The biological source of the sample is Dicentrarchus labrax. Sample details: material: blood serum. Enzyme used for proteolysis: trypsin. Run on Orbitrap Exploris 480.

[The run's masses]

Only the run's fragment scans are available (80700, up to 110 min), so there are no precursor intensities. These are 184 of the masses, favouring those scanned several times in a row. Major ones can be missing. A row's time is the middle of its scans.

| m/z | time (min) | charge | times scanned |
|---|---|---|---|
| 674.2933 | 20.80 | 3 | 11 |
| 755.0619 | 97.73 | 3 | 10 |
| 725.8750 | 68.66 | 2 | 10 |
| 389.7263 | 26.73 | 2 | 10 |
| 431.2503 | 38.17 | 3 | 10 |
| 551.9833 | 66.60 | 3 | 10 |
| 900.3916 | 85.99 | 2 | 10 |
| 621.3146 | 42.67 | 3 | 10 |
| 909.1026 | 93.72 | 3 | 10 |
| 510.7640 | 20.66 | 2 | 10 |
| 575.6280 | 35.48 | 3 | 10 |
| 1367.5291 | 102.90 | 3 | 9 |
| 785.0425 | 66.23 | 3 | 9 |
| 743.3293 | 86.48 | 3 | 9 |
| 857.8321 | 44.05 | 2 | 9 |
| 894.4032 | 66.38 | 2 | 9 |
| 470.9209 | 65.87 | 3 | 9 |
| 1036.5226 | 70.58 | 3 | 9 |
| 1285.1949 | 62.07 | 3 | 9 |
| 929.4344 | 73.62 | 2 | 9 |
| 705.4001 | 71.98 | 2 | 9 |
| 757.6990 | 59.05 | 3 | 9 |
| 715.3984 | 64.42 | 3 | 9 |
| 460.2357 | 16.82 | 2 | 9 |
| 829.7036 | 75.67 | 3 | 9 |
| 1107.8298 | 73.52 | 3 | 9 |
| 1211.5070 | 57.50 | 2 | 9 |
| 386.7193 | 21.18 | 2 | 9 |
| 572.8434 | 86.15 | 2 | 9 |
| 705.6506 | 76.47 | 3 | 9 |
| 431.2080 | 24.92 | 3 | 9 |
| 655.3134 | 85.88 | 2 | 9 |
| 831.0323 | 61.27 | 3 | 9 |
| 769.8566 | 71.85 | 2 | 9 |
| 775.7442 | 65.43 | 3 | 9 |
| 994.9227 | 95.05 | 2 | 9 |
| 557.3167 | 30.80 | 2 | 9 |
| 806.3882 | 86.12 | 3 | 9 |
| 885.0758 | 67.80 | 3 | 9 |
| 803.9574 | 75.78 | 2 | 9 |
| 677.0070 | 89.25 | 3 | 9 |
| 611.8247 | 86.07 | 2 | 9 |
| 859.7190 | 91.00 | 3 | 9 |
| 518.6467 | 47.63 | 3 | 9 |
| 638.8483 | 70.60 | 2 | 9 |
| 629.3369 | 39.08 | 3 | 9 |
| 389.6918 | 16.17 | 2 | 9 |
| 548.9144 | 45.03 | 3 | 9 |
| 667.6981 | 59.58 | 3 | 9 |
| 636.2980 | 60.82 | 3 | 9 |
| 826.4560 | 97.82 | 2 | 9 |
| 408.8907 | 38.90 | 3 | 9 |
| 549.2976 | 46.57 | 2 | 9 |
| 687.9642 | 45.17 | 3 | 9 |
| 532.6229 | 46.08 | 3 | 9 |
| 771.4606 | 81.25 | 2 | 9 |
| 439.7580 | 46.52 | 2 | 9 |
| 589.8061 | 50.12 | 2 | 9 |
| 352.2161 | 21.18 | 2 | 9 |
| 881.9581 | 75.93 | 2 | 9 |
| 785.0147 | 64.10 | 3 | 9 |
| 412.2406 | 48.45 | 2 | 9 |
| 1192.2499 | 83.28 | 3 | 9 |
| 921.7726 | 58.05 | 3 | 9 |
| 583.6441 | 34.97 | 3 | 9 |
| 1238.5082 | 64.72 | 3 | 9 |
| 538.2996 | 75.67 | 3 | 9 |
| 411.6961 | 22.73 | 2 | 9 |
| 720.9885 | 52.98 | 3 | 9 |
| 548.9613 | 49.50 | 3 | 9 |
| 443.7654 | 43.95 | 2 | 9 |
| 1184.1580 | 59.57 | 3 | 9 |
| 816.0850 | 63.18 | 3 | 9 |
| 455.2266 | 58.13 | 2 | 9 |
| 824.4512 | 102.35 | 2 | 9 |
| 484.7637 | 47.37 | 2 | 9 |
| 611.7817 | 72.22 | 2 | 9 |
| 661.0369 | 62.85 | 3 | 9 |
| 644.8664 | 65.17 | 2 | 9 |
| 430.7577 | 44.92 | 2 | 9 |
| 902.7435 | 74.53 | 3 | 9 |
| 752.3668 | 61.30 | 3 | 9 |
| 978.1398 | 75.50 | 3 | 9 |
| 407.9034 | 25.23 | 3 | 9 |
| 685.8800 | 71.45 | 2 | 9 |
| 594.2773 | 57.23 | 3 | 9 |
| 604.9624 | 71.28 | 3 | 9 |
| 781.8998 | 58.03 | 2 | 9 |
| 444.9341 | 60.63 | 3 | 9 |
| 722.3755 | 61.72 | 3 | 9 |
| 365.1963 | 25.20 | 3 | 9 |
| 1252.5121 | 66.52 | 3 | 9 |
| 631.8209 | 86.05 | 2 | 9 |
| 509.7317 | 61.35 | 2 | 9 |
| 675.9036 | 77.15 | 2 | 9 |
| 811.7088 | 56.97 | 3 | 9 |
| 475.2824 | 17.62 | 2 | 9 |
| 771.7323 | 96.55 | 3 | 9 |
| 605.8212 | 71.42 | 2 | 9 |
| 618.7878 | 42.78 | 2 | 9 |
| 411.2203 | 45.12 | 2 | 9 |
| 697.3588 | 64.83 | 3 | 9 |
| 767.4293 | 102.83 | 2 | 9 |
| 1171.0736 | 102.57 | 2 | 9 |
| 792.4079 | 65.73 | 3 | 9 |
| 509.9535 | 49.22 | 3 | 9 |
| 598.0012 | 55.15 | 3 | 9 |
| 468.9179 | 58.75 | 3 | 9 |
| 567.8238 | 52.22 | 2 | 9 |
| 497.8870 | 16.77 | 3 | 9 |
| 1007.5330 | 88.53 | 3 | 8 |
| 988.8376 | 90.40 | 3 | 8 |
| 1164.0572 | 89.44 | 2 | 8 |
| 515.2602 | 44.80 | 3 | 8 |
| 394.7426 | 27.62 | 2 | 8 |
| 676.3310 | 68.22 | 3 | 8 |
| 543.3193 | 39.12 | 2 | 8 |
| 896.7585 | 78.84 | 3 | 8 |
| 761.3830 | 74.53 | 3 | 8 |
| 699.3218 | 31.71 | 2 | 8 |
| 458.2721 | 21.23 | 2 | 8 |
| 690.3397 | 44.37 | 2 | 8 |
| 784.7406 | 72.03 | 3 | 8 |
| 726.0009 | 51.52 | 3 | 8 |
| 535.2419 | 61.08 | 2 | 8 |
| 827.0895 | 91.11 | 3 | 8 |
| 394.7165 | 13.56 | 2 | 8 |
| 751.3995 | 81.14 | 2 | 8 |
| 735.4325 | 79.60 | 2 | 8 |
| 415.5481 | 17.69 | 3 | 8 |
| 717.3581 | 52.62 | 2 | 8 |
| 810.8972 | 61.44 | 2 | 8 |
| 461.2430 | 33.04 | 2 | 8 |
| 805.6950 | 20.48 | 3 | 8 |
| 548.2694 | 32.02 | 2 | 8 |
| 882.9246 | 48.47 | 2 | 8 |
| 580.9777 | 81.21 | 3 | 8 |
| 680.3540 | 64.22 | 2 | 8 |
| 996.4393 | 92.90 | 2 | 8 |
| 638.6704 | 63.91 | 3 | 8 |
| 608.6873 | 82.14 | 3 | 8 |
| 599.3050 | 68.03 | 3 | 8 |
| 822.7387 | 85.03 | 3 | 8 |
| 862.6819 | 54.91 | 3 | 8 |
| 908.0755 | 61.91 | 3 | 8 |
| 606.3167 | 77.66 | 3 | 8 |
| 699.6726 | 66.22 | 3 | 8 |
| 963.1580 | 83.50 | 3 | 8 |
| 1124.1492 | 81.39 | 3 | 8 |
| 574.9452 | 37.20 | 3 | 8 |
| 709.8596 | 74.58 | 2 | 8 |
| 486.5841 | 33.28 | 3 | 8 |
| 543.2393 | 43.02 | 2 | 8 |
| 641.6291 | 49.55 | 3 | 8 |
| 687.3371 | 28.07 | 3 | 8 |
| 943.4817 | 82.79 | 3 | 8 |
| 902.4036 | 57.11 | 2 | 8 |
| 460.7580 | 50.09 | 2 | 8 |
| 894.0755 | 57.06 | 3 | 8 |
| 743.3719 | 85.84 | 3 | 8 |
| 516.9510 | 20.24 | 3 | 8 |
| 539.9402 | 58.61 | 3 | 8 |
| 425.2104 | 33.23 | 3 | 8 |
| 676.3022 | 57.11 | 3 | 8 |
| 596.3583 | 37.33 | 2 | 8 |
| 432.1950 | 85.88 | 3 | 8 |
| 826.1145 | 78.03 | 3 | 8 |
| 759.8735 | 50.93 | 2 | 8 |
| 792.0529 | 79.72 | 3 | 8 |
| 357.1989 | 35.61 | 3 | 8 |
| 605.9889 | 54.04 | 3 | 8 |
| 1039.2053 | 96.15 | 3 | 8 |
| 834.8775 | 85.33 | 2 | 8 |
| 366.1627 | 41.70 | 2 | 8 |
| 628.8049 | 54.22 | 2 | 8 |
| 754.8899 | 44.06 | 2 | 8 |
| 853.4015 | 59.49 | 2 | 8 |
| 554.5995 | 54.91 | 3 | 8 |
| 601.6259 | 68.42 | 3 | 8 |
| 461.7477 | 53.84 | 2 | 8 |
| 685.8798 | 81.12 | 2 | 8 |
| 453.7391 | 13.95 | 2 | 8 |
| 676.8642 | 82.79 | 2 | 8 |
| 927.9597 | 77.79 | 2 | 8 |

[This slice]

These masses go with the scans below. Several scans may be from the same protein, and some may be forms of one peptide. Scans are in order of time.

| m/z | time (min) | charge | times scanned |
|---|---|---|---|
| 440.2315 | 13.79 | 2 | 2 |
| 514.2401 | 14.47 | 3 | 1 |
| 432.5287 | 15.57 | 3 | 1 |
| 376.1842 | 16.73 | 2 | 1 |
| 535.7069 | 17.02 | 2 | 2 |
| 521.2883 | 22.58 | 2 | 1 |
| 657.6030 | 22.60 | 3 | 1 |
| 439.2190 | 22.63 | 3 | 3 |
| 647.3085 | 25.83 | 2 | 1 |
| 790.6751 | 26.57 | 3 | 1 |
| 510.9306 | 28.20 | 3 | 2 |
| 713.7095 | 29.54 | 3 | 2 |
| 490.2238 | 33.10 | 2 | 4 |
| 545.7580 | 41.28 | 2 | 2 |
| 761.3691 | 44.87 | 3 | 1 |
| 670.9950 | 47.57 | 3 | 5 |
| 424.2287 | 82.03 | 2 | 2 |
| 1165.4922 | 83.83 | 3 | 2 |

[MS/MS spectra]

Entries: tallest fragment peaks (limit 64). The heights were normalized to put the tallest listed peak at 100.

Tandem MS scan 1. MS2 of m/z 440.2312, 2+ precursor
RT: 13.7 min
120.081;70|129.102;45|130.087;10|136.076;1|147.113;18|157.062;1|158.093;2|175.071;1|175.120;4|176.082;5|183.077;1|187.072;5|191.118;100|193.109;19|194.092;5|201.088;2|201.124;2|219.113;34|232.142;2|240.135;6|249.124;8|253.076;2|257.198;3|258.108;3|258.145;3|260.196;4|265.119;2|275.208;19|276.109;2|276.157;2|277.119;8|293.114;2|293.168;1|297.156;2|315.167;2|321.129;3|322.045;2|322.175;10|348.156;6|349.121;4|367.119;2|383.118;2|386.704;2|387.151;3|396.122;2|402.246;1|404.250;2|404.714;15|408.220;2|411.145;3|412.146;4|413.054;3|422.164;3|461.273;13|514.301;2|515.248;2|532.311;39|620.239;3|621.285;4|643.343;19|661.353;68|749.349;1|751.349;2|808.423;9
What it could be:
#1 AFEAGEKK, probability 0.99
Protein: a variant or close relative of Integrin beta (LOC127368572, A0A8P4G446)
Peaks accounted for: imm(F) = 120.081 | y1-H2O = 129.102 | y1-NH3 = 130.087 | y1 = 147.113 | internal EA-H2O = 183.077 | internal GE = 187.072 | a2 = 191.118 | internal EA = 201.088 | b2 = 219.113 | internal FE-CO = 249.124 | y2-H2O = 257.198 | internal EAG = 258.108 | y5-NH3++ = 258.145 | y2 = 275.208 | internal FE = 277.119 | internal GEK-H2O = 297.156 | internal GEK = 315.167 | y6-H2O++ = 322.175 | b3 = 348.156 | internal EAGE = 387.151 | y3 = 404.250 | y7++ = 404.714 | y4 = 461.273 | y5-H2O = 514.301 | y5 = 532.311 | y6-H2O = 643.343 | y6 = 661.353 | y7 = 808.423

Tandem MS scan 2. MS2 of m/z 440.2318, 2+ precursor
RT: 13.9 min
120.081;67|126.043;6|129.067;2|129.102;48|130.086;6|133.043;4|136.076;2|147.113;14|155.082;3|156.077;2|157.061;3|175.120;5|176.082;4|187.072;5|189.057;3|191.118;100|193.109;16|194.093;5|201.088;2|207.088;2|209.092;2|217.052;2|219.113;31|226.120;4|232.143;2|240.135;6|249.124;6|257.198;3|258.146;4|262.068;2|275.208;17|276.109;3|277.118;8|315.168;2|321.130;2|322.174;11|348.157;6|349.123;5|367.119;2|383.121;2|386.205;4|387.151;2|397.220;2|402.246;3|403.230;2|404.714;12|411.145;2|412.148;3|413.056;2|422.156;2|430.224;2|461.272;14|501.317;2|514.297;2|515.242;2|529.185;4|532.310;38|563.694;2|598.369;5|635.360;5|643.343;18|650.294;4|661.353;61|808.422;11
The same precursor as scan 1 and at about the same time. Shared peaks include that scan's b3, y1, y2, y4, y5, y6, y7 and y7++.
What it could be:
#1 AFEAGEKK, probability 0.99
Protein: a variant or close relative of Integrin beta (LOC127368572, A0A8P4G446)
Peaks accounted for: imm(F) = 120.081 | internal AG = 129.067 | y1-H2O = 129.102 | y1-NH3 = 130.086 | y1 = 147.113 | internal GE = 187.072 | a2 = 191.118 | internal EA = 201.088 | b2 = 219.113 | internal FE-CO = 249.124 | y2-H2O = 257.198 | y5-NH3++ = 258.146 | y2 = 275.208 | internal FE = 277.118 | internal GEK = 315.168 | y6-H2O++ = 322.174 | b3 = 348.157 | internal AGEK = 386.205 | internal EAGE = 387.151 | y7++ = 404.714 | y4 = 461.272 | y5-H2O = 514.297 | y5 = 532.310 | y6-H2O = 643.343 | y6 = 661.353 | y7 = 808.422

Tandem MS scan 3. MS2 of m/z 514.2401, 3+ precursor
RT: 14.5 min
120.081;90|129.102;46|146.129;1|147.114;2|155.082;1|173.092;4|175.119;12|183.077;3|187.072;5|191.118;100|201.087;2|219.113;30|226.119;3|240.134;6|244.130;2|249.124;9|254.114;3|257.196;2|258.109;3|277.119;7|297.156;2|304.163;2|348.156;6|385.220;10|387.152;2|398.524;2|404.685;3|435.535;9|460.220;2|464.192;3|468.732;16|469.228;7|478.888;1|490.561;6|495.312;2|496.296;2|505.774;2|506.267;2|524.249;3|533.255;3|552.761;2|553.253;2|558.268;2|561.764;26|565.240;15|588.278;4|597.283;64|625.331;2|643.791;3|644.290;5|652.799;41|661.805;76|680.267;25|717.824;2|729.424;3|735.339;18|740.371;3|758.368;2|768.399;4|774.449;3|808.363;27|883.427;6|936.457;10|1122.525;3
Relative to scan 2, the neutral mass is about 661.25 Da heavier. Recurring here: that scan's b2 and b3. Moved by the same mass, divided by the ion's charge: that scan's y1 to 808.363 (y6 here), y2 to 936.457 (y7 here), y4 to 1122.525 (y9 here), y7++ to 735.339 (y12++ here).
What it could be:
#1 AFEAGEKKDTC[+57.0215]ER, probability 0.99
Protein: a variant or close relative of Integrin beta (LOC127368572, A0A8P4G446)
Peaks accounted for: imm(F) = 120.081 | internal EA-CO = 173.092 | y1 = 175.119 | internal EA-H2O = 183.077 | internal GE = 187.072 | a2 = 191.118 | internal EA = 201.087 | b2 = 219.113 | internal KD = 244.130 | internal FE-CO = 249.124 | internal KK = 257.196 | internal EAG = 258.109 | internal FE = 277.119 | y2 = 304.163 | b3 = 348.156 | internal EAGE = 387.152 | y10+++ = 398.524 | y6++ = 404.685 | y7-NH3++ = 460.220 | y3 = 464.192 | y7++ = 468.732 | y12+++ = 490.561 | y8-H2O++ = 524.249 | y8++ = 533.255 | y9-H2O++ = 552.761 | y9-NH3++ = 553.253 | y9++ = 561.764 | y4 = 565.240 | y10-H2O++ = 588.278 | y10++ = 597.283 | y11-H2O++ = 652.799 | y11++ = 661.805 | y5 = 680.267 | y12++ = 735.339 | y6 = 808.363 | y7 = 936.457 | y9 = 1122.525

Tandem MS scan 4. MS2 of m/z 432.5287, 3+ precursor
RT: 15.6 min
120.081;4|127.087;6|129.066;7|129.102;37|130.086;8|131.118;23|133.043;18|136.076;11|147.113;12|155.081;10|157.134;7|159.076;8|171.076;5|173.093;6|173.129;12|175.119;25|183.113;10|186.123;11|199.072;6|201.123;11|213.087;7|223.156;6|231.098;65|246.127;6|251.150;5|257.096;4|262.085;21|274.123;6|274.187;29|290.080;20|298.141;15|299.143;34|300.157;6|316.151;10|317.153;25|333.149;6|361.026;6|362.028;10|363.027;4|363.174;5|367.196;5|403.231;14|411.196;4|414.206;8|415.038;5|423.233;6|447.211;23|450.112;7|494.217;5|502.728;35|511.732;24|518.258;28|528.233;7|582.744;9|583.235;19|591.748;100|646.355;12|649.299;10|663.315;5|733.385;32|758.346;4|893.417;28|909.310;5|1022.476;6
What it could be:
#1 LC[+57.0215]EC[+57.0215]SKDEVR, probability 0.99
Protein: a variant or close relative of Integrin beta (LOC127368572, A0A8P4G446)
Peaks accounted for: imm(C(cam)) = 133.043 | y1 = 175.119 | a2 = 246.127 | internal C[+57.0215]E-CO = 262.085 | b2 = 274.123 | y2 = 274.187 | internal C[+57.0215]E = 290.080 | y6++ = 367.196 | y3 = 403.231 | y7++ = 447.211 | internal C[+57.0215]EC[+57.0215] = 450.112 | y8-H2O++ = 502.728 | y8++ = 511.732 | y4 = 518.258 | y9-H2O++ = 582.744 | y9-NH3++ = 583.235 | y9++ = 591.748 | y5 = 646.355 | y6 = 733.385 | y7 = 893.417

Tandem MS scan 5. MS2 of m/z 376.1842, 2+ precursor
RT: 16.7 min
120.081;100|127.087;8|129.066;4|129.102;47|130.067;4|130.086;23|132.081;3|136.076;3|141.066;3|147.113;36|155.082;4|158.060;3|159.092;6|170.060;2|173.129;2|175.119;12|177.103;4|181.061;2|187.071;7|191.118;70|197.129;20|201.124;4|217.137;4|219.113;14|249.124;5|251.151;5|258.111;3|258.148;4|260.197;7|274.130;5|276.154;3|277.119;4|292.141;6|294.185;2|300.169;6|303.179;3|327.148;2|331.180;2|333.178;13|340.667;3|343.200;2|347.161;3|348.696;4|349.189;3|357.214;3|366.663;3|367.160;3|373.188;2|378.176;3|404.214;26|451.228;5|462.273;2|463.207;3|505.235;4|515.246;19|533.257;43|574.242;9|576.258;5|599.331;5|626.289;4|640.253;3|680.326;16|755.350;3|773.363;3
Relative to scan 1, this peptide measures about 128.09 Da lighter. The peaks in common include scan 1's b2 and y1. Moved by the same mass: that scan's y3 to 276.154 (y2 here), y4 to 333.178 (y3 here), y5 to 404.214 (y4 here), y6 to 533.257 (y5 here), y7 to 680.326 (y6 here).
What it could be:
#1 AFEAGEK, probability 0.99
Protein: a variant or close relative of Integrin beta (LOC127368572, A0A8P4G446)
Peaks accounted for: imm(F) = 120.081 | internal AG = 129.066 | y1-H2O = 129.102 | y1-NH3 = 130.086 | y1 = 147.113 | internal GE = 187.071 | a2 = 191.118 | b2 = 219.113 | internal FE-CO = 249.124 | internal EAG = 258.111 | y2-H2O = 258.148 | y2 = 276.154 | internal FE = 277.119 | y3 = 333.178 | y6++ = 340.667 | y4 = 404.214 | y5-H2O = 515.246 | y5 = 533.257 | y6 = 680.326

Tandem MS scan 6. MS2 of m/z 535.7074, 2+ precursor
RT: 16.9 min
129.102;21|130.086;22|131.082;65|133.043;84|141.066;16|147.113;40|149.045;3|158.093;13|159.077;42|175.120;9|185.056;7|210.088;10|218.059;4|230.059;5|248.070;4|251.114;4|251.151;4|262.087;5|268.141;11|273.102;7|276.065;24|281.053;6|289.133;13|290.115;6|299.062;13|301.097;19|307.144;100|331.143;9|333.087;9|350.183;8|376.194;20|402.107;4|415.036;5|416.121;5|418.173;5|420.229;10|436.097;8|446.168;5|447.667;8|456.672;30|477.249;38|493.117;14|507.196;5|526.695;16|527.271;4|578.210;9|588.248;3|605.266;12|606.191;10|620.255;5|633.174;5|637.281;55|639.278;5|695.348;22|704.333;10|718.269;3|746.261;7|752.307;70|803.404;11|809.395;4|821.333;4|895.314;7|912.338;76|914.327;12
What it could be:
#1 GTC[+57.0215]DC[+57.0215]GIC[+57.0215]K, probability 0.99
Protein: a variant or close relative of Integrin beta (LOC127368572, A0A8P4G446)
Peaks accounted for: y1-H2O = 129.102 | y1-NH3 = 130.086 | a2 = 131.082 | imm(C(cam)) = 133.043 | b2-H2O = 141.066 | y1 = 147.113 | b2 = 159.077 | internal C[+57.0215]G = 218.059 | internal C[+57.0215]D-CO = 248.070 | internal TC[+57.0215] = 262.087 | internal C[+57.0215]D = 276.065 | y2-H2O = 289.133 | y2-NH3 = 290.115 | b3-H2O = 301.097 | y2 = 307.144 | internal C[+57.0215]GI = 331.143 | internal DC[+57.0215]G = 333.087 | b4-H2O = 416.121 | y3 = 420.229 | internal C[+57.0215]DC[+57.0215] = 436.097 | internal DC[+57.0215]GI = 446.168 | y7-H2O++ = 447.667 | y7++ = 456.672 | y4 = 477.249 | internal C[+57.0215]DC[+57.0215]G = 493.117 | y8++ = 507.196 | y5-NH3 = 620.255 | b6-H2O = 633.174 | y5 = 637.281 | b7-H2O = 746.261 | y6 = 752.307 | y7-NH3 = 895.314 | y7 = 912.338

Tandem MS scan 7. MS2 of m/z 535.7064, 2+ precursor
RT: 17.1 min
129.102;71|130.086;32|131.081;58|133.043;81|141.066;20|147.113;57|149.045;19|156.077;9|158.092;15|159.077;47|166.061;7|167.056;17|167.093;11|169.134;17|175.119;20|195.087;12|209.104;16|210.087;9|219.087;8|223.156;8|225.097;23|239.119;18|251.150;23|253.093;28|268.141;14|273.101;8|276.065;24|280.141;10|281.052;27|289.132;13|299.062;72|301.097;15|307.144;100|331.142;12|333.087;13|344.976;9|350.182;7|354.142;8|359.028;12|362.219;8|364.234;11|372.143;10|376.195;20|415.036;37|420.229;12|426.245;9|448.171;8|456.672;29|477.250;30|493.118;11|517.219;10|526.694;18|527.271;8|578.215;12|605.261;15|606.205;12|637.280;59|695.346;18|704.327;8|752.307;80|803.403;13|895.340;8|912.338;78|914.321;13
The same precursor as scan 6 and at about the same time. Recurring here: scan 6's y1, y2, y3, y4, y5, y6, y7 and y7++.
What it could be:
#1 GTC[+57.0215]DC[+57.0215]GIC[+57.0215]K, probability 0.99
Protein: a variant or close relative of Integrin beta (LOC127368572, A0A8P4G446)
Peaks accounted for: y1-H2O = 129.102 | y1-NH3 = 130.086 | a2 = 131.081 | imm(C(cam)) = 133.043 | b2-H2O = 141.066 | y1 = 147.113 | b2 = 159.077 | internal C[+57.0215]D = 276.065 | y2-H2O = 289.132 | b3-H2O = 301.097 | y2 = 307.144 | internal C[+57.0215]GI = 331.142 | internal DC[+57.0215]G = 333.087 | y3 = 420.229 | y7++ = 456.672 | y4 = 477.250 | internal C[+57.0215]DC[+57.0215]G = 493.118 | y5 = 637.280 | y6 = 752.307 | y7 = 912.338

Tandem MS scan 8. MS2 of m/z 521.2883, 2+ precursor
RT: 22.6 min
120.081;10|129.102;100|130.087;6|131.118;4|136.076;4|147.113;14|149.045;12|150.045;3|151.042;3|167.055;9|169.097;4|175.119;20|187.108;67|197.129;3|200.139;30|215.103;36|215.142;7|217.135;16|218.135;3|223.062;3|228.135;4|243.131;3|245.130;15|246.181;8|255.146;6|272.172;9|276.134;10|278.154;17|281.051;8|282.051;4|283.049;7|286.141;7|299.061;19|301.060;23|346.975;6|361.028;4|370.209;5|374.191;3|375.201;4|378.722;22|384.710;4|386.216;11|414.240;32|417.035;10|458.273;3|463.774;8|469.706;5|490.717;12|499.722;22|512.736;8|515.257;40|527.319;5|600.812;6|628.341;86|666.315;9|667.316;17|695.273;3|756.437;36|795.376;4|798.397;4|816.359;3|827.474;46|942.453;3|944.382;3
What it could be:
#1 DVAKIENPR, probability 0.99
Protein: Integrin beta (LOC127368572, A0A8P4G446)
Peaks accounted for: y1 = 175.119 | a2 = 187.108 | internal AK = 200.139 | b2 = 215.103 | y2-NH3 = 255.146 | y2 = 272.172 | b3 = 286.141 | y6-NH3++ = 370.209 | y6++ = 378.722 | y3 = 386.216 | b4 = 414.240 | y8++ = 463.774 | y4 = 515.257 | b5 = 527.319 | y5 = 628.341 | y6 = 756.437 | y7 = 827.474

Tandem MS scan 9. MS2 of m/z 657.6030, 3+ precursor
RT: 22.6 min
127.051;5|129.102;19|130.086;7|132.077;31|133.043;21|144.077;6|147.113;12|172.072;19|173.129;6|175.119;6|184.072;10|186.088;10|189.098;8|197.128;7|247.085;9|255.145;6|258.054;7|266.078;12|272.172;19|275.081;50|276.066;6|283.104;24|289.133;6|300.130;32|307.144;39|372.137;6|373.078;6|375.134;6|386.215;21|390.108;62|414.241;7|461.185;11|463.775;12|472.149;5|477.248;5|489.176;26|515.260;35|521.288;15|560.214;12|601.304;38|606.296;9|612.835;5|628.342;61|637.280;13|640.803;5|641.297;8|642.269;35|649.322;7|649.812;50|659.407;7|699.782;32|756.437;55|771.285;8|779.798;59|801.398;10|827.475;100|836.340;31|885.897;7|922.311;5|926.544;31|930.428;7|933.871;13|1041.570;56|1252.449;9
Relative to scan 6, the neutral mass is about 900.39 Da heavier. Shared peaks include that scan's y1, y2, y4 and y5.
What it could be:
#1 NGQIC[+57.0215]N[+0.9840]GRGTC[+57.0215]DC[+57.0215]GIC[+57.0215]K, probability 0.98
Protein: a variant or close relative of Integrin beta (LOC127368572, A0A8P4G446)
Peaks accounted for: y1-H2O = 129.102 | y1-NH3 = 130.086 | imm(C(cam)) = 133.043 | a2 = 144.077 | y1 = 147.113 | b2 = 172.072 | b3-NH3 = 283.104 | y2-H2O = 289.133 | b3 = 300.130 | y2 = 307.144 | y4 = 477.248 | y5 = 637.280 | y11++ = 642.269 | y12++ = 699.782 | y13-NH3++ = 771.285 | y13++ = 779.798 | y14++ = 836.340

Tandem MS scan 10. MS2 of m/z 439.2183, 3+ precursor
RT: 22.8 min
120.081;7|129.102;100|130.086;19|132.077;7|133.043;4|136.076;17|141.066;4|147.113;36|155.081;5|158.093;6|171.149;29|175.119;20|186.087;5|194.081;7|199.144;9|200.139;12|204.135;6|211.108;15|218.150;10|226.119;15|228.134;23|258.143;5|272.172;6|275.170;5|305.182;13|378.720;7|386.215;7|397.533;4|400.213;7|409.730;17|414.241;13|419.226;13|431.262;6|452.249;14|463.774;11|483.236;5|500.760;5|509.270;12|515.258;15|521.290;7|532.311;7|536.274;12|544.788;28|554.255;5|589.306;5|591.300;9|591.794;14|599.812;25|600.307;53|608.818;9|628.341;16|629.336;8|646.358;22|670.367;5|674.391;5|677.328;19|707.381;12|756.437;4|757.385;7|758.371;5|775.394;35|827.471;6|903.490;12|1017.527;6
Against scan 8, this peptide measures about 274.07 Da heavier. Recurring here: scan 8's y2, y3, y4, y5, y6, y6++, y7 and y8++.
What it could be:
#1 NC[+57.0215]DVAKIENPR, probability 0.90
Protein: Integrin beta (LOC127368572, A0A8P4G446)
Peaks accounted for: imm(C(cam)) = 133.043 | y1-NH3 = 158.093 | y1 = 175.119 | y2 = 272.172 | y6++ = 378.720 | y3 = 386.215 | y7++ = 414.241 | y8++ = 463.774 | y4 = 515.258 | y9++ = 521.290 | y5 = 628.341 | y6 = 756.437 | y7 = 827.471

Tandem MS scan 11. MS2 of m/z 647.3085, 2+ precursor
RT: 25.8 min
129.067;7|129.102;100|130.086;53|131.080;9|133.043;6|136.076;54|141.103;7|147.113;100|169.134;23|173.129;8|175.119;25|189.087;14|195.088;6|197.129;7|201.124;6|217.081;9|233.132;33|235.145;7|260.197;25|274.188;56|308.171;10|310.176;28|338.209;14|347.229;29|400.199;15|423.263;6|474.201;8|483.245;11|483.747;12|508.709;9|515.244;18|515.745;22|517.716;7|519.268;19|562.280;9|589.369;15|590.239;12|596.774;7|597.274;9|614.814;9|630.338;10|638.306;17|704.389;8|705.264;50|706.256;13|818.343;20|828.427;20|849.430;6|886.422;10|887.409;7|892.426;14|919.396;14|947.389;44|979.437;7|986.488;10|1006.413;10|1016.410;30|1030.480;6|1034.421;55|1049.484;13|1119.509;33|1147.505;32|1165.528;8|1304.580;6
What it could be:
#1 SARC[+57.0215]DDLESLK, probability 0.99
Protein: Integrin beta (LOC127368572, A0A8P4G446)
Peaks accounted for: y1-H2O = 129.102 | y1-NH3 = 130.086 | a2 = 131.080 | imm(C(cam)) = 133.043 | y1 = 147.113 | internal SL-CO = 173.129 | internal ES-CO = 189.087 | internal SL = 201.124 | internal ES = 217.081 | y2 = 260.197 | y3 = 347.229 | b8++ = 474.201 | b9-H2O++ = 508.709 | b9++ = 517.716 | b5 = 590.239 | p-H2O++ = 638.306 | y6 = 704.389 | b6 = 705.264 | b7 = 818.343 | a8 = 919.396 | b8 = 947.389 | y8 = 979.437 | b9-H2O = 1016.410 | b9 = 1034.421 | a10 = 1119.509 | b10 = 1147.505

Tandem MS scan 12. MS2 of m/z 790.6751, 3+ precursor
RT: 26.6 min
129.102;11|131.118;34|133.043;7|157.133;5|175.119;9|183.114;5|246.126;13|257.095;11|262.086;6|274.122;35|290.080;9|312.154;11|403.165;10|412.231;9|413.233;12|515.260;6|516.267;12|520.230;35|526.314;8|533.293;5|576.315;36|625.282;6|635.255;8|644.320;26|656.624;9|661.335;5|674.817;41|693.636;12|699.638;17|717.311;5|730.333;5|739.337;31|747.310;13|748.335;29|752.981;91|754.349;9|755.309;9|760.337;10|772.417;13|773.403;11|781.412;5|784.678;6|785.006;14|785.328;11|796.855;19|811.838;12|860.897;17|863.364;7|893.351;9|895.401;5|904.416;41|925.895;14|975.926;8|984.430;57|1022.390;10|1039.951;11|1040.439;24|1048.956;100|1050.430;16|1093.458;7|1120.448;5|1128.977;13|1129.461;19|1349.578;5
Compared with scan 4, the neutral mass is about 1074.44 Da heavier. The peaks in common include scan 4's b2 and y1. Shifted by that mass, divided by the ion's charge: scan 4's y6++ to 904.416 (y15++ here), y7++ to 984.430 (y16++ here), y8++ to 1048.956 (y17++ here), y9++ to 1128.977 (y18++ here).
What it could be:
#1 LC[+57.0215]EC[+57.0215]SKDEVRTEDLDANC[+57.0215]R, probability 0.99
Protein: a variant or close relative of Integrin beta (LOC127368572, A0A8P4G446)
Peaks accounted for: imm(C(cam)) = 133.043 | y1 = 175.119 | a2 = 246.126 | internal C[+57.0215]E-CO = 262.086 | b2 = 274.122 | internal C[+57.0215]E = 290.080 | b3 = 403.165 | y4 = 520.230 | y10++ = 625.282 | y5 = 635.255 | y16+++ = 656.624 | y11++ = 674.817 | y17+++ = 699.638 | y6-H2O = 730.333 | y12++ = 739.337 | y6 = 748.335 | y18+++ = 752.981 | p-H2O+++ = 784.678 | p-NH3+++ = 785.006 | y13++ = 796.855 | b13++ = 811.838 | y14++ = 860.897 | y7 = 863.364 | b7 = 893.351 | y15-H2O++ = 895.401 | y15++ = 904.416 | b15++ = 925.895 | y16-NH3++ = 975.926 | y16++ = 984.430 | b8 = 1022.390 | y17-H2O++ = 1039.951 | y17-NH3++ = 1040.439 | y17++ = 1048.956 | y9 = 1093.458 | y18-NH3++ = 1120.448 | y18++ = 1128.977

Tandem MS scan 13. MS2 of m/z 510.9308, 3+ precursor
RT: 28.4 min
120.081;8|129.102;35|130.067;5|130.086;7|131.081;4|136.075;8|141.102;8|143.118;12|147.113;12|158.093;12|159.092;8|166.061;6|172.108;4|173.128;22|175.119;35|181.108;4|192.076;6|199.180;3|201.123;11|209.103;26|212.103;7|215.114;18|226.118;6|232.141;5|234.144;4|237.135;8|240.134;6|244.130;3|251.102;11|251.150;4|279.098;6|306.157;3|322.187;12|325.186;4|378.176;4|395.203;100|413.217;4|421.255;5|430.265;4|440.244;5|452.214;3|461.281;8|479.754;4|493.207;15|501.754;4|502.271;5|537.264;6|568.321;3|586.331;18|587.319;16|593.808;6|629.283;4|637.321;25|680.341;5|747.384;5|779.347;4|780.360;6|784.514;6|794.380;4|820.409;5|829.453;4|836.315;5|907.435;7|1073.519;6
What it could be:
#1 GSISIDEN[+0.9840]KPVTNR, probability 0.65
#2 GSISIDENKPVTN[+0.9840]R, probability 0.35
Localization is not certain.
Protein: Integrin beta (LOC127368572, A0A8P4G446)
Peaks accounted for (first sequence): y1-NH3 = 158.093 | y1 = 175.119 | b3-H2O = 240.134 | y8++ = 479.754 | y9++ = 537.264 | y5-H2O = 568.321 | y5 = 586.331 | y10++ = 593.808 | y11++ = 637.321 | y7 = 829.453 | y9 = 1073.519

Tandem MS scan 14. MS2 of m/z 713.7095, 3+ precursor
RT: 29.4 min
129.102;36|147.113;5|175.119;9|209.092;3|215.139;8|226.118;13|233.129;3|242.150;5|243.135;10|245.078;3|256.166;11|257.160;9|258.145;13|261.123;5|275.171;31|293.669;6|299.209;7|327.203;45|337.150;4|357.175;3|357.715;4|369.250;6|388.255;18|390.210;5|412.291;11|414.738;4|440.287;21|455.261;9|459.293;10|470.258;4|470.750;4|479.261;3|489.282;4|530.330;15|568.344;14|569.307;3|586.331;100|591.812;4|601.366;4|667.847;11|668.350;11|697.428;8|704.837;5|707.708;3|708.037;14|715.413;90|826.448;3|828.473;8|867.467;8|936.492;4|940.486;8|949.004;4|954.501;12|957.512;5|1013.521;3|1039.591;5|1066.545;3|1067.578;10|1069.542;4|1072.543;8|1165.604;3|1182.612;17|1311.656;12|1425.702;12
What it could be:
#1 IENPRGSISIDENKPVTNR, probability 0.99
Protein: Integrin beta (LOC127368572, A0A8P4G446)
Peaks accounted for: y1 = 175.119 | a2 = 215.139 | b2 = 243.135 | internal DE = 245.078 | internal GSI = 258.145 | y5++ = 293.669 | b3 = 357.175 | y6++ = 357.715 | y3 = 390.210 | y7++ = 414.738 | y8-H2O++ = 470.258 | y8-NH3++ = 470.750 | y8++ = 479.261 | y4 = 489.282 | y5-NH3 = 569.307 | y5 = 586.331 | b11++ = 591.812 | b13-NH3++ = 704.837 | p-H2O+++ = 707.708 | p-NH3+++ = 708.037 | y7 = 828.473 | b8 = 867.467 | b9-H2O = 936.492 | y8-NH3 = 940.486 | y17++ = 949.004 | b9 = 954.501 | y8 = 957.512 | y18++ = 1013.521 | a10 = 1039.591 | b10 = 1067.578 | y9 = 1072.543 | b11 = 1182.612 | b12 = 1311.656 | b13 = 1425.702

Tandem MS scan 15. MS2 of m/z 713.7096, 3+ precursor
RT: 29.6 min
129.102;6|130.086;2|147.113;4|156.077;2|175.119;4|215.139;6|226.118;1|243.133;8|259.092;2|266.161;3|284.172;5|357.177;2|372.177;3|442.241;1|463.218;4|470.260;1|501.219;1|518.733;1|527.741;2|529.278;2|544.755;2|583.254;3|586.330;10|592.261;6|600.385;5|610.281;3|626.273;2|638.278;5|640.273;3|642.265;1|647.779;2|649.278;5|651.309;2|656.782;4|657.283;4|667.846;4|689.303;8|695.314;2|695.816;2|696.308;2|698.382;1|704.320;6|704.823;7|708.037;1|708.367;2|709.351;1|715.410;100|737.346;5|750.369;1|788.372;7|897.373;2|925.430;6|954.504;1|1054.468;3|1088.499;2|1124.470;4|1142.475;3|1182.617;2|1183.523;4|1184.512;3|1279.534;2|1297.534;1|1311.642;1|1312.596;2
The same precursor as scan 14 and at about the same time. Recurring here: that scan's b2, b3, b9, b11, b12, y1 and y5.
What it could be:
#1 IENPRGSISIDENKPVTNR, probability 0.90
Protein: Integrin beta (LOC127368572, A0A8P4G446)
Peaks accounted for: y1 = 175.119 | a2 = 215.139 | b2 = 243.133 | b3 = 357.177 | y8-H2O++ = 470.260 | y5 = 586.330 | p-NH3+++ = 708.037 | p-NH3+++ isotope = 708.367 | b7-NH3 = 737.346 | b9 = 954.504 | b11 = 1182.617 | b12 = 1311.642

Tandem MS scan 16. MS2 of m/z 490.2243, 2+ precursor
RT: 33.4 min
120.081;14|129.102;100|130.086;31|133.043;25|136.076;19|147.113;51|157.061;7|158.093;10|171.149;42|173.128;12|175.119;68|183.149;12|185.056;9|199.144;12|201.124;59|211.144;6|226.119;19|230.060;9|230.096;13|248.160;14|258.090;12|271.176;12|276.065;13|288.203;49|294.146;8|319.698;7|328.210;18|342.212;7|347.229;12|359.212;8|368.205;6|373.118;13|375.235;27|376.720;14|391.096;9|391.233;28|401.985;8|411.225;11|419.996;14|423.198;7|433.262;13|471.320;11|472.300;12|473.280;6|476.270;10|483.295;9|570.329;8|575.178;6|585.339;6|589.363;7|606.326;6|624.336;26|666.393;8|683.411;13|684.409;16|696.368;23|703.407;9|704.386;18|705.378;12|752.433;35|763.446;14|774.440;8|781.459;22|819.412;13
Against scan 11, the neutral mass is about 314.17 Da lighter. Shared peaks include scan 11's y1, y3 and y6. Shifted by that mass: that scan's b5 to 276.065 (b2 here), b6 to 391.096 (b3 here).
What it could be:
#1 C[+57.0215]DDLESLK, probability 0.99
Protein: Integrin beta (LOC127368572, A0A8P4G446)
Peaks accounted for: y1-H2O = 129.102 | y1-NH3 = 130.086 | a1 = 133.043 | y1 = 147.113 | b2 = 276.065 | y3 = 347.229 | b3 = 391.096 | y4 = 476.270 | y5 = 589.363 | y6 = 704.386 | y7 = 819.412

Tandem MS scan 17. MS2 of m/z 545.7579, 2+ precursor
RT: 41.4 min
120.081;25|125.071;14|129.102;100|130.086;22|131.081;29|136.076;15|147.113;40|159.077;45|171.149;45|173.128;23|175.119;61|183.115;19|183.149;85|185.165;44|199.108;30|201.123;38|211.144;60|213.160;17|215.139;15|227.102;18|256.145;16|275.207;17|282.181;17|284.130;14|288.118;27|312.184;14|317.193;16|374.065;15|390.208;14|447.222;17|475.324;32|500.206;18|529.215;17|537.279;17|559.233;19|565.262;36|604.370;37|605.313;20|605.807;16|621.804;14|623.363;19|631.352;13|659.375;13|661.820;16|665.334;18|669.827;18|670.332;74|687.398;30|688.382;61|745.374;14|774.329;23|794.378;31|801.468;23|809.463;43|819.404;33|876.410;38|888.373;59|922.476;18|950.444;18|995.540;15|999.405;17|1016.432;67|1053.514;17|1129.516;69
What it could be:
#1 C[+39.9949]DDLESLKK, probability 0.40
#2 other, probability 0.60
Protein: Integrin beta (LOC127368572, A0A8P4G446), if the peptide is right
Peaks accounted for: y1-H2O = 129.102 | y1-NH3 = 130.086 | y1 = 147.113 | y2 = 275.207 | b3 = 374.065 | y4 = 475.324 | y5 = 604.370

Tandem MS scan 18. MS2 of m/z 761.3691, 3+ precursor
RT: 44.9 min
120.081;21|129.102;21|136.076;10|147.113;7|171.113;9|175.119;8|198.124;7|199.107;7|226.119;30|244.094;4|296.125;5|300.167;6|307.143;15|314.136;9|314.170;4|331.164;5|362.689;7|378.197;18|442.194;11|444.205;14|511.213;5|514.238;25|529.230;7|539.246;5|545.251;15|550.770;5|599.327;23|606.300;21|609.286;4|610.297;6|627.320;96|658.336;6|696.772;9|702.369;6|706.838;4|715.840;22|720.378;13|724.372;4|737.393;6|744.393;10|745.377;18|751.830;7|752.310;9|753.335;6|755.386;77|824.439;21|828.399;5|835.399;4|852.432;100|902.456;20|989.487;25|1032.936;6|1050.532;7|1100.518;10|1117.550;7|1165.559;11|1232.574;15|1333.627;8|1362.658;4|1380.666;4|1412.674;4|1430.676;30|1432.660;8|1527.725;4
What it could be:
#1 DRNQLPQPTDQSFPLTHC[+57.0215]K, probability 0.99
Protein: a variant or close relative of Integrin beta (LOC127368572, A0A8P4G446)
Peaks accounted for: imm(F) = 120.081 | y1-H2O = 129.102 | y1 = 147.113 | internal PT-CO = 171.113 | internal PQ-CO = 198.124 | internal PT = 199.107 | internal PQ = 226.119 | internal DQ = 244.094 | internal PTD-H2O = 296.125 | y2 = 307.143 | internal PTD = 314.136 | b6++ = 362.689 | y6++ = 378.197 | internal QPTD = 442.194 | y3 = 444.205 | b4 = 514.238 | internal PTDQS = 529.230 | internal PQPTD = 539.246 | y4 = 545.251 | y9-NH3++ = 550.770 | a5 = 599.327 | internal PLTHC[+57.0215] = 609.286 | b5-NH3 = 610.297 | b5 = 627.320 | y5 = 658.336 | y12-H2O++ = 706.838 | y12++ = 715.840 | b6 = 724.372 | y6 = 755.386 | a7 = 824.439 | y14++ = 828.399 | b7-NH3 = 835.399 | b7 = 852.432 | y7 = 902.456 | y8 = 989.487 | b9 = 1050.532 | y9-NH3 = 1100.518 | y9 = 1117.550 | b10 = 1165.559 | y10 = 1232.574 | y11 = 1333.627 | b12 = 1380.666 | y12-H2O = 1412.674 | y12 = 1430.676 | b13 = 1527.725

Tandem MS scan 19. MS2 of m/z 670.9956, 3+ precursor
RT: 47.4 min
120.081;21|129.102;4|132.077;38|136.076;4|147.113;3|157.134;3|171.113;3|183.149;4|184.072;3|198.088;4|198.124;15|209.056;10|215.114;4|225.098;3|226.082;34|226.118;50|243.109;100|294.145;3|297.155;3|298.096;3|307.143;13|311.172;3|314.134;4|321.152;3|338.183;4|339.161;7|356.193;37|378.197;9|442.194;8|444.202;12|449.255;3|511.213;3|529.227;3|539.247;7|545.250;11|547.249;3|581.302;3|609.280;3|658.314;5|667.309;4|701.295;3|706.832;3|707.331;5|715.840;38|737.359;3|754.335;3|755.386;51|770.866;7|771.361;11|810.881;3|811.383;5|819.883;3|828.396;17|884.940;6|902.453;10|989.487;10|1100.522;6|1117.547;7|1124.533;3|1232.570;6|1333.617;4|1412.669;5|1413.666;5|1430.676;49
Relative to scan 18, this peptide measures about 271.12 Da lighter. Recurring here: that scan's y7, y8, y9, y10, y11, y12, y12++ and y14++. Moved by the same mass: that scan's b5 to 356.193 (b3 here), b7 to 581.302 (b5 here).
What it could be:
#1 NQLPQPTDQSFPLTHC[+57.0215]K, probability 0.99
Protein: a variant or close relative of Integrin beta (LOC127368572, A0A8P4G446)
Peaks accounted for: imm(F) = 120.081 | y1-H2O = 129.102 | y1 = 147.113 | internal PQ-CO = 198.124 | a2 = 215.114 | b2-H2O = 225.098 | b2-NH3 = 226.082 | internal PQ = 226.118 | b2 = 243.109 | internal HC[+57.0215] = 298.096 | y2 = 307.143 | internal PTD = 314.134 | b3-H2O = 338.183 | b3 = 356.193 | y6++ = 378.197 | internal QPTD = 442.194 | y3 = 444.202 | internal PTDQS = 529.227 | internal PQPTD = 539.247 | y4 = 545.250 | b5 = 581.302 | internal PLTHC[+57.0215] = 609.280 | y11-H2O++ = 658.314 | y11++ = 667.309 | y12-H2O++ = 706.832 | y12-NH3++ = 707.331 | y12++ = 715.840 | y6 = 755.386 | y13-H2O++ = 770.866 | y13-NH3++ = 771.361 | y14-NH3++ = 819.883 | y14++ = 828.396 | y15++ = 884.940 | y7 = 902.453 | y8 = 989.487 | y9-NH3 = 1100.522 | y9 = 1117.547 | y10 = 1232.570 | y11 = 1333.617 | y12-H2O = 1412.669 | y12-H2O isotope = 1413.666 | y12 = 1430.676

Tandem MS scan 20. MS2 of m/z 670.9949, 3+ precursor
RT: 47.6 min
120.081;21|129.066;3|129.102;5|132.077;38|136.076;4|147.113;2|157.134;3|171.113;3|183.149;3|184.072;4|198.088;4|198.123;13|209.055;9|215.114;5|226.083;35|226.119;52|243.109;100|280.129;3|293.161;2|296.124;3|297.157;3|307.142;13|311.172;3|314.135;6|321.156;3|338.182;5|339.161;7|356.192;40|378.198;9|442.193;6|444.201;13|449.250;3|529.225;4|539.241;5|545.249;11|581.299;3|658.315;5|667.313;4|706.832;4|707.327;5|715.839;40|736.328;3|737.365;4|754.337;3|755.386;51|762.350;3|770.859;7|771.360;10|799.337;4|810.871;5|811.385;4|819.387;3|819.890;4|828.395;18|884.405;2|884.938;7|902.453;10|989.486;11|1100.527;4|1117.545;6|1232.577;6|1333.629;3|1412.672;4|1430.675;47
Same precursor as scan 19 and at about the same time. The peaks in common include that scan's y9, y10, y11, y11++, y12, y12++, y14++ and y15++.
What it could be:
#1 NQLPQPTDQSFPLTHC[+57.0215]K, probability 0.99
Protein: a variant or close relative of Integrin beta (LOC127368572, A0A8P4G446)
Peaks accounted for: imm(F) = 120.081 | y1-H2O = 129.102 | y1 = 147.113 | internal PQ-CO = 198.123 | a2 = 215.114 | b2-NH3 = 226.083 | internal PQ = 226.119 | b2 = 243.109 | internal PTD-H2O = 296.124 | y2 = 307.142 | internal PTD = 314.135 | y5-NH3++ = 321.156 | b3-H2O = 338.182 | b3 = 356.192 | y6++ = 378.198 | internal QPTD = 442.193 | y3 = 444.201 | internal PLTH = 449.250 | internal PTDQS = 529.225 | y4 = 545.249 | b5 = 581.299 | y11++ = 667.313 | y12-H2O++ = 706.832 | y12-NH3++ = 707.327 | y12++ = 715.839 | y6 = 755.386 | y13-H2O++ = 770.859 | y13-NH3++ = 771.360 | y14-H2O++ = 819.387 | y14-H2O++ isotope = 819.890 | y14++ = 828.395 | y15++ = 884.938 | y7 = 902.453 | y8 = 989.486 | y9-NH3 = 1100.527 | y9 = 1117.545 | y10 = 1232.577 | y11 = 1333.629 | y12-H2O = 1412.672 | y12 = 1430.675

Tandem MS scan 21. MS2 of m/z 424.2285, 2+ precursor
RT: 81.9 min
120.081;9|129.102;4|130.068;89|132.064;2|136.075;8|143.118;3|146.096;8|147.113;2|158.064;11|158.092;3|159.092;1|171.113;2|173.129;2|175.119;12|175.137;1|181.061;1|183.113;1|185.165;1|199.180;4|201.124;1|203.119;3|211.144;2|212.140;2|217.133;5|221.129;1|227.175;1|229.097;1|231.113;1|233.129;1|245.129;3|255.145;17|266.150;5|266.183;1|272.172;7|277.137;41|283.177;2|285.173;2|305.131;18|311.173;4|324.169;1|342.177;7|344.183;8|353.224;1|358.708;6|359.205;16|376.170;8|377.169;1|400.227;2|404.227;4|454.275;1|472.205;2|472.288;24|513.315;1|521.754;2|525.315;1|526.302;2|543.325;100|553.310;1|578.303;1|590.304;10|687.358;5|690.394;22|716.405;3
What it could be: unidentified

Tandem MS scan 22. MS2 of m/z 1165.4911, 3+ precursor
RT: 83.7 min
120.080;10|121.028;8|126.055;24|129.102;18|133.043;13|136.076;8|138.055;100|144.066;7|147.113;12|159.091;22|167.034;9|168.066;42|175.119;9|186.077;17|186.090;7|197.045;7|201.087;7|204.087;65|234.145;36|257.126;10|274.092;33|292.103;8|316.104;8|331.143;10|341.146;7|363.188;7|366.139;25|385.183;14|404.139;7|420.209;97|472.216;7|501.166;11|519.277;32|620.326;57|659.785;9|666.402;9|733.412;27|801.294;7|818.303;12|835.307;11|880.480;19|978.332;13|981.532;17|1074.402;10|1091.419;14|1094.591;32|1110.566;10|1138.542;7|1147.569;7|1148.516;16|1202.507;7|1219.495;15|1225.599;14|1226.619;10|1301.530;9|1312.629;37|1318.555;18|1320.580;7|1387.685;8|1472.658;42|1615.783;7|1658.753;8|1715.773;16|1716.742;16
What it could be:
#1 ANAQSC[+57.0215]GEC[+57.0215]IQVAETC[+57.0215]GWC[+57.0215]SDETFLTVGESK, probability 0.99
Protein: Integrin beta (LOC127368572, A0A8P4G446)
Peaks accounted for: imm(F) = 120.080 | y1-H2O = 129.102 | imm(C(cam)) = 133.043 | y1 = 147.113 | imm(W) = 159.091 | b2 = 186.090 | internal AE = 201.087 | y2 = 234.145 | b3 = 257.126 | y3 = 363.188 | b4 = 385.183 | internal C[+57.0215]GW = 404.139 | y4 = 420.209 | b5 = 472.216 | y5 = 519.277 | y6 = 620.326 | y7 = 733.412 | b8-NH3 = 801.294 | b8 = 818.303 | y8 = 880.480 | b9 = 978.332 | y9 = 981.532 | b10-NH3 = 1074.402 | b10 = 1091.419 | y10 = 1110.566 | b11 = 1219.495 | y11 = 1225.599 | b12-NH3 = 1301.530 | y12 = 1312.629 | b12 = 1318.555 | y13 = 1472.658 | y14 = 1658.753 | y15 = 1715.773

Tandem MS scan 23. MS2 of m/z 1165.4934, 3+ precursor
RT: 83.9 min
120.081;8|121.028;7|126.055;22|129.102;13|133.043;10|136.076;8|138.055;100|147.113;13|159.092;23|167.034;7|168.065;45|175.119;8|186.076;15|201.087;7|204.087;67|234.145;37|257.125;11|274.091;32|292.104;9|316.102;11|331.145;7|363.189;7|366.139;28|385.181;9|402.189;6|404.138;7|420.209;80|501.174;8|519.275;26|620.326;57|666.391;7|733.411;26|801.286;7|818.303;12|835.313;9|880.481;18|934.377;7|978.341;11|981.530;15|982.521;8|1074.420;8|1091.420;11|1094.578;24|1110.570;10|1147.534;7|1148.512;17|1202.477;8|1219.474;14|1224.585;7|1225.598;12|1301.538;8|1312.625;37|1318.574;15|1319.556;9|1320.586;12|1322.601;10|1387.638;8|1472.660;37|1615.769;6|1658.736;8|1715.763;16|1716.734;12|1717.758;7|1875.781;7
The same precursor as scan 22 and at about the same time. Shared peaks include that scan's y8, y9, y10, y11, y12, y13, y14 and y15.
What it could be:
#1 ANAQSC[+57.0215]GEC[+57.0215]IQVAETC[+57.0215]GWC[+57.0215]SDETFLTVGESK, probability 0.99
Protein: Integrin beta (LOC127368572, A0A8P4G446)
Peaks accounted for: imm(F) = 120.081 | y1-H2O = 129.102 | imm(C(cam)) = 133.043 | y1 = 147.113 | imm(W) = 159.092 | internal AE = 201.087 | y2 = 234.145 | b3 = 257.125 | y3 = 363.189 | b4 = 385.181 | internal C[+57.0215]GW = 404.138 | y4 = 420.209 | y5 = 519.275 | y6 = 620.326 | y7 = 733.411 | b8-NH3 = 801.286 | b8 = 818.303 | y8 = 880.481 | b9 = 978.341 | y9 = 981.530 | b10 = 1091.420 | y10 = 1110.570 | b11 = 1219.474 | y11 = 1225.598 | b12-NH3 = 1301.538 | y12 = 1312.625 | y13 = 1472.660 | y14 = 1658.736 | y15 = 1715.763 | y16 = 1875.781

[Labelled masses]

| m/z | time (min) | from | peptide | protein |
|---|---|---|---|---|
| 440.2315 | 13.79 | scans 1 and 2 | AFEAGEKK | a variant or close relative of Integrin beta (A0A8P4G446) |
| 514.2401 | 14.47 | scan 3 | AFEAGEKKDTC[+57.0215]ER | a variant or close relative of Integrin beta (A0A8P4G446) |
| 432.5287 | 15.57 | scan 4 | LC[+57.0215]EC[+57.0215]SKDEVR | a variant or close relative of Integrin beta (A0A8P4G446) |
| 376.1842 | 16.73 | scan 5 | AFEAGEK | a variant or close relative of Integrin beta (A0A8P4G446) |
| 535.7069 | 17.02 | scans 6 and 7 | GTC[+57.0215]DC[+57.0215]GIC[+57.0215]K | a variant or close relative of Integrin beta (A0A8P4G446) |
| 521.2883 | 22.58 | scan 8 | DVAKIENPR | Integrin beta (A0A8P4G446) |
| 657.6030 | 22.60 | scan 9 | NGQIC[+57.0215]N[+0.9840]GRGTC[+57.0215]DC[+57.0215]GIC[+57.0215]K | a variant or close relative of Integrin beta (A0A8P4G446) |
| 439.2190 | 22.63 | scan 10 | NC[+57.0215]DVAKIENPR | Integrin beta (A0A8P4G446) |
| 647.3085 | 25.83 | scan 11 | SARC[+57.0215]DDLESLK | Integrin beta (A0A8P4G446) |
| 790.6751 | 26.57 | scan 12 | LC[+57.0215]EC[+57.0215]SKDEVRTEDLDANC[+57.0215]R | a variant or close relative of Integrin beta (A0A8P4G446) |
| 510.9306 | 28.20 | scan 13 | GSISIDEN[+0.9840]KPVTNR (site uncertain) | Integrin beta (A0A8P4G446) |
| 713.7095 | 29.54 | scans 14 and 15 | IENPRGSISIDENKPVTNR | Integrin beta (A0A8P4G446) |
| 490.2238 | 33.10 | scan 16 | C[+57.0215]DDLESLK | Integrin beta (A0A8P4G446) |
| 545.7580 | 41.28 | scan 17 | C[+39.9949]DDLESLKK (only a guess) | Integrin beta (A0A8P4G446), if the peptide is right |
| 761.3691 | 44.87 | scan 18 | DRNQLPQPTDQSFPLTHC[+57.0215]K | a variant or close relative of Integrin beta (A0A8P4G446) |
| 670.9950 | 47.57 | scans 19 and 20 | NQLPQPTDQSFPLTHC[+57.0215]K | a variant or close relative of Integrin beta (A0A8P4G446) |
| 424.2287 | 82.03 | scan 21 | unlabelled | - |
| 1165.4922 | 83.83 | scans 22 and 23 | ANAQSC[+57.0215]GEC[+57.0215]IQVAETC[+57.0215]GWC[+57.0215]SDETFLTVGESK | Integrin beta (A0A8P4G446) |

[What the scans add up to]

- Scans 1, 2, 3, 4, 5, 6, 7, 8, 9, 10, 11, 12, 13, 14, 15, 16, 18, 19, 20, 22 and 23: 16 peptides of Integrin beta (LOC127368572, A0A8P4G446) or of its close relatives. Scan 17 may belong here too.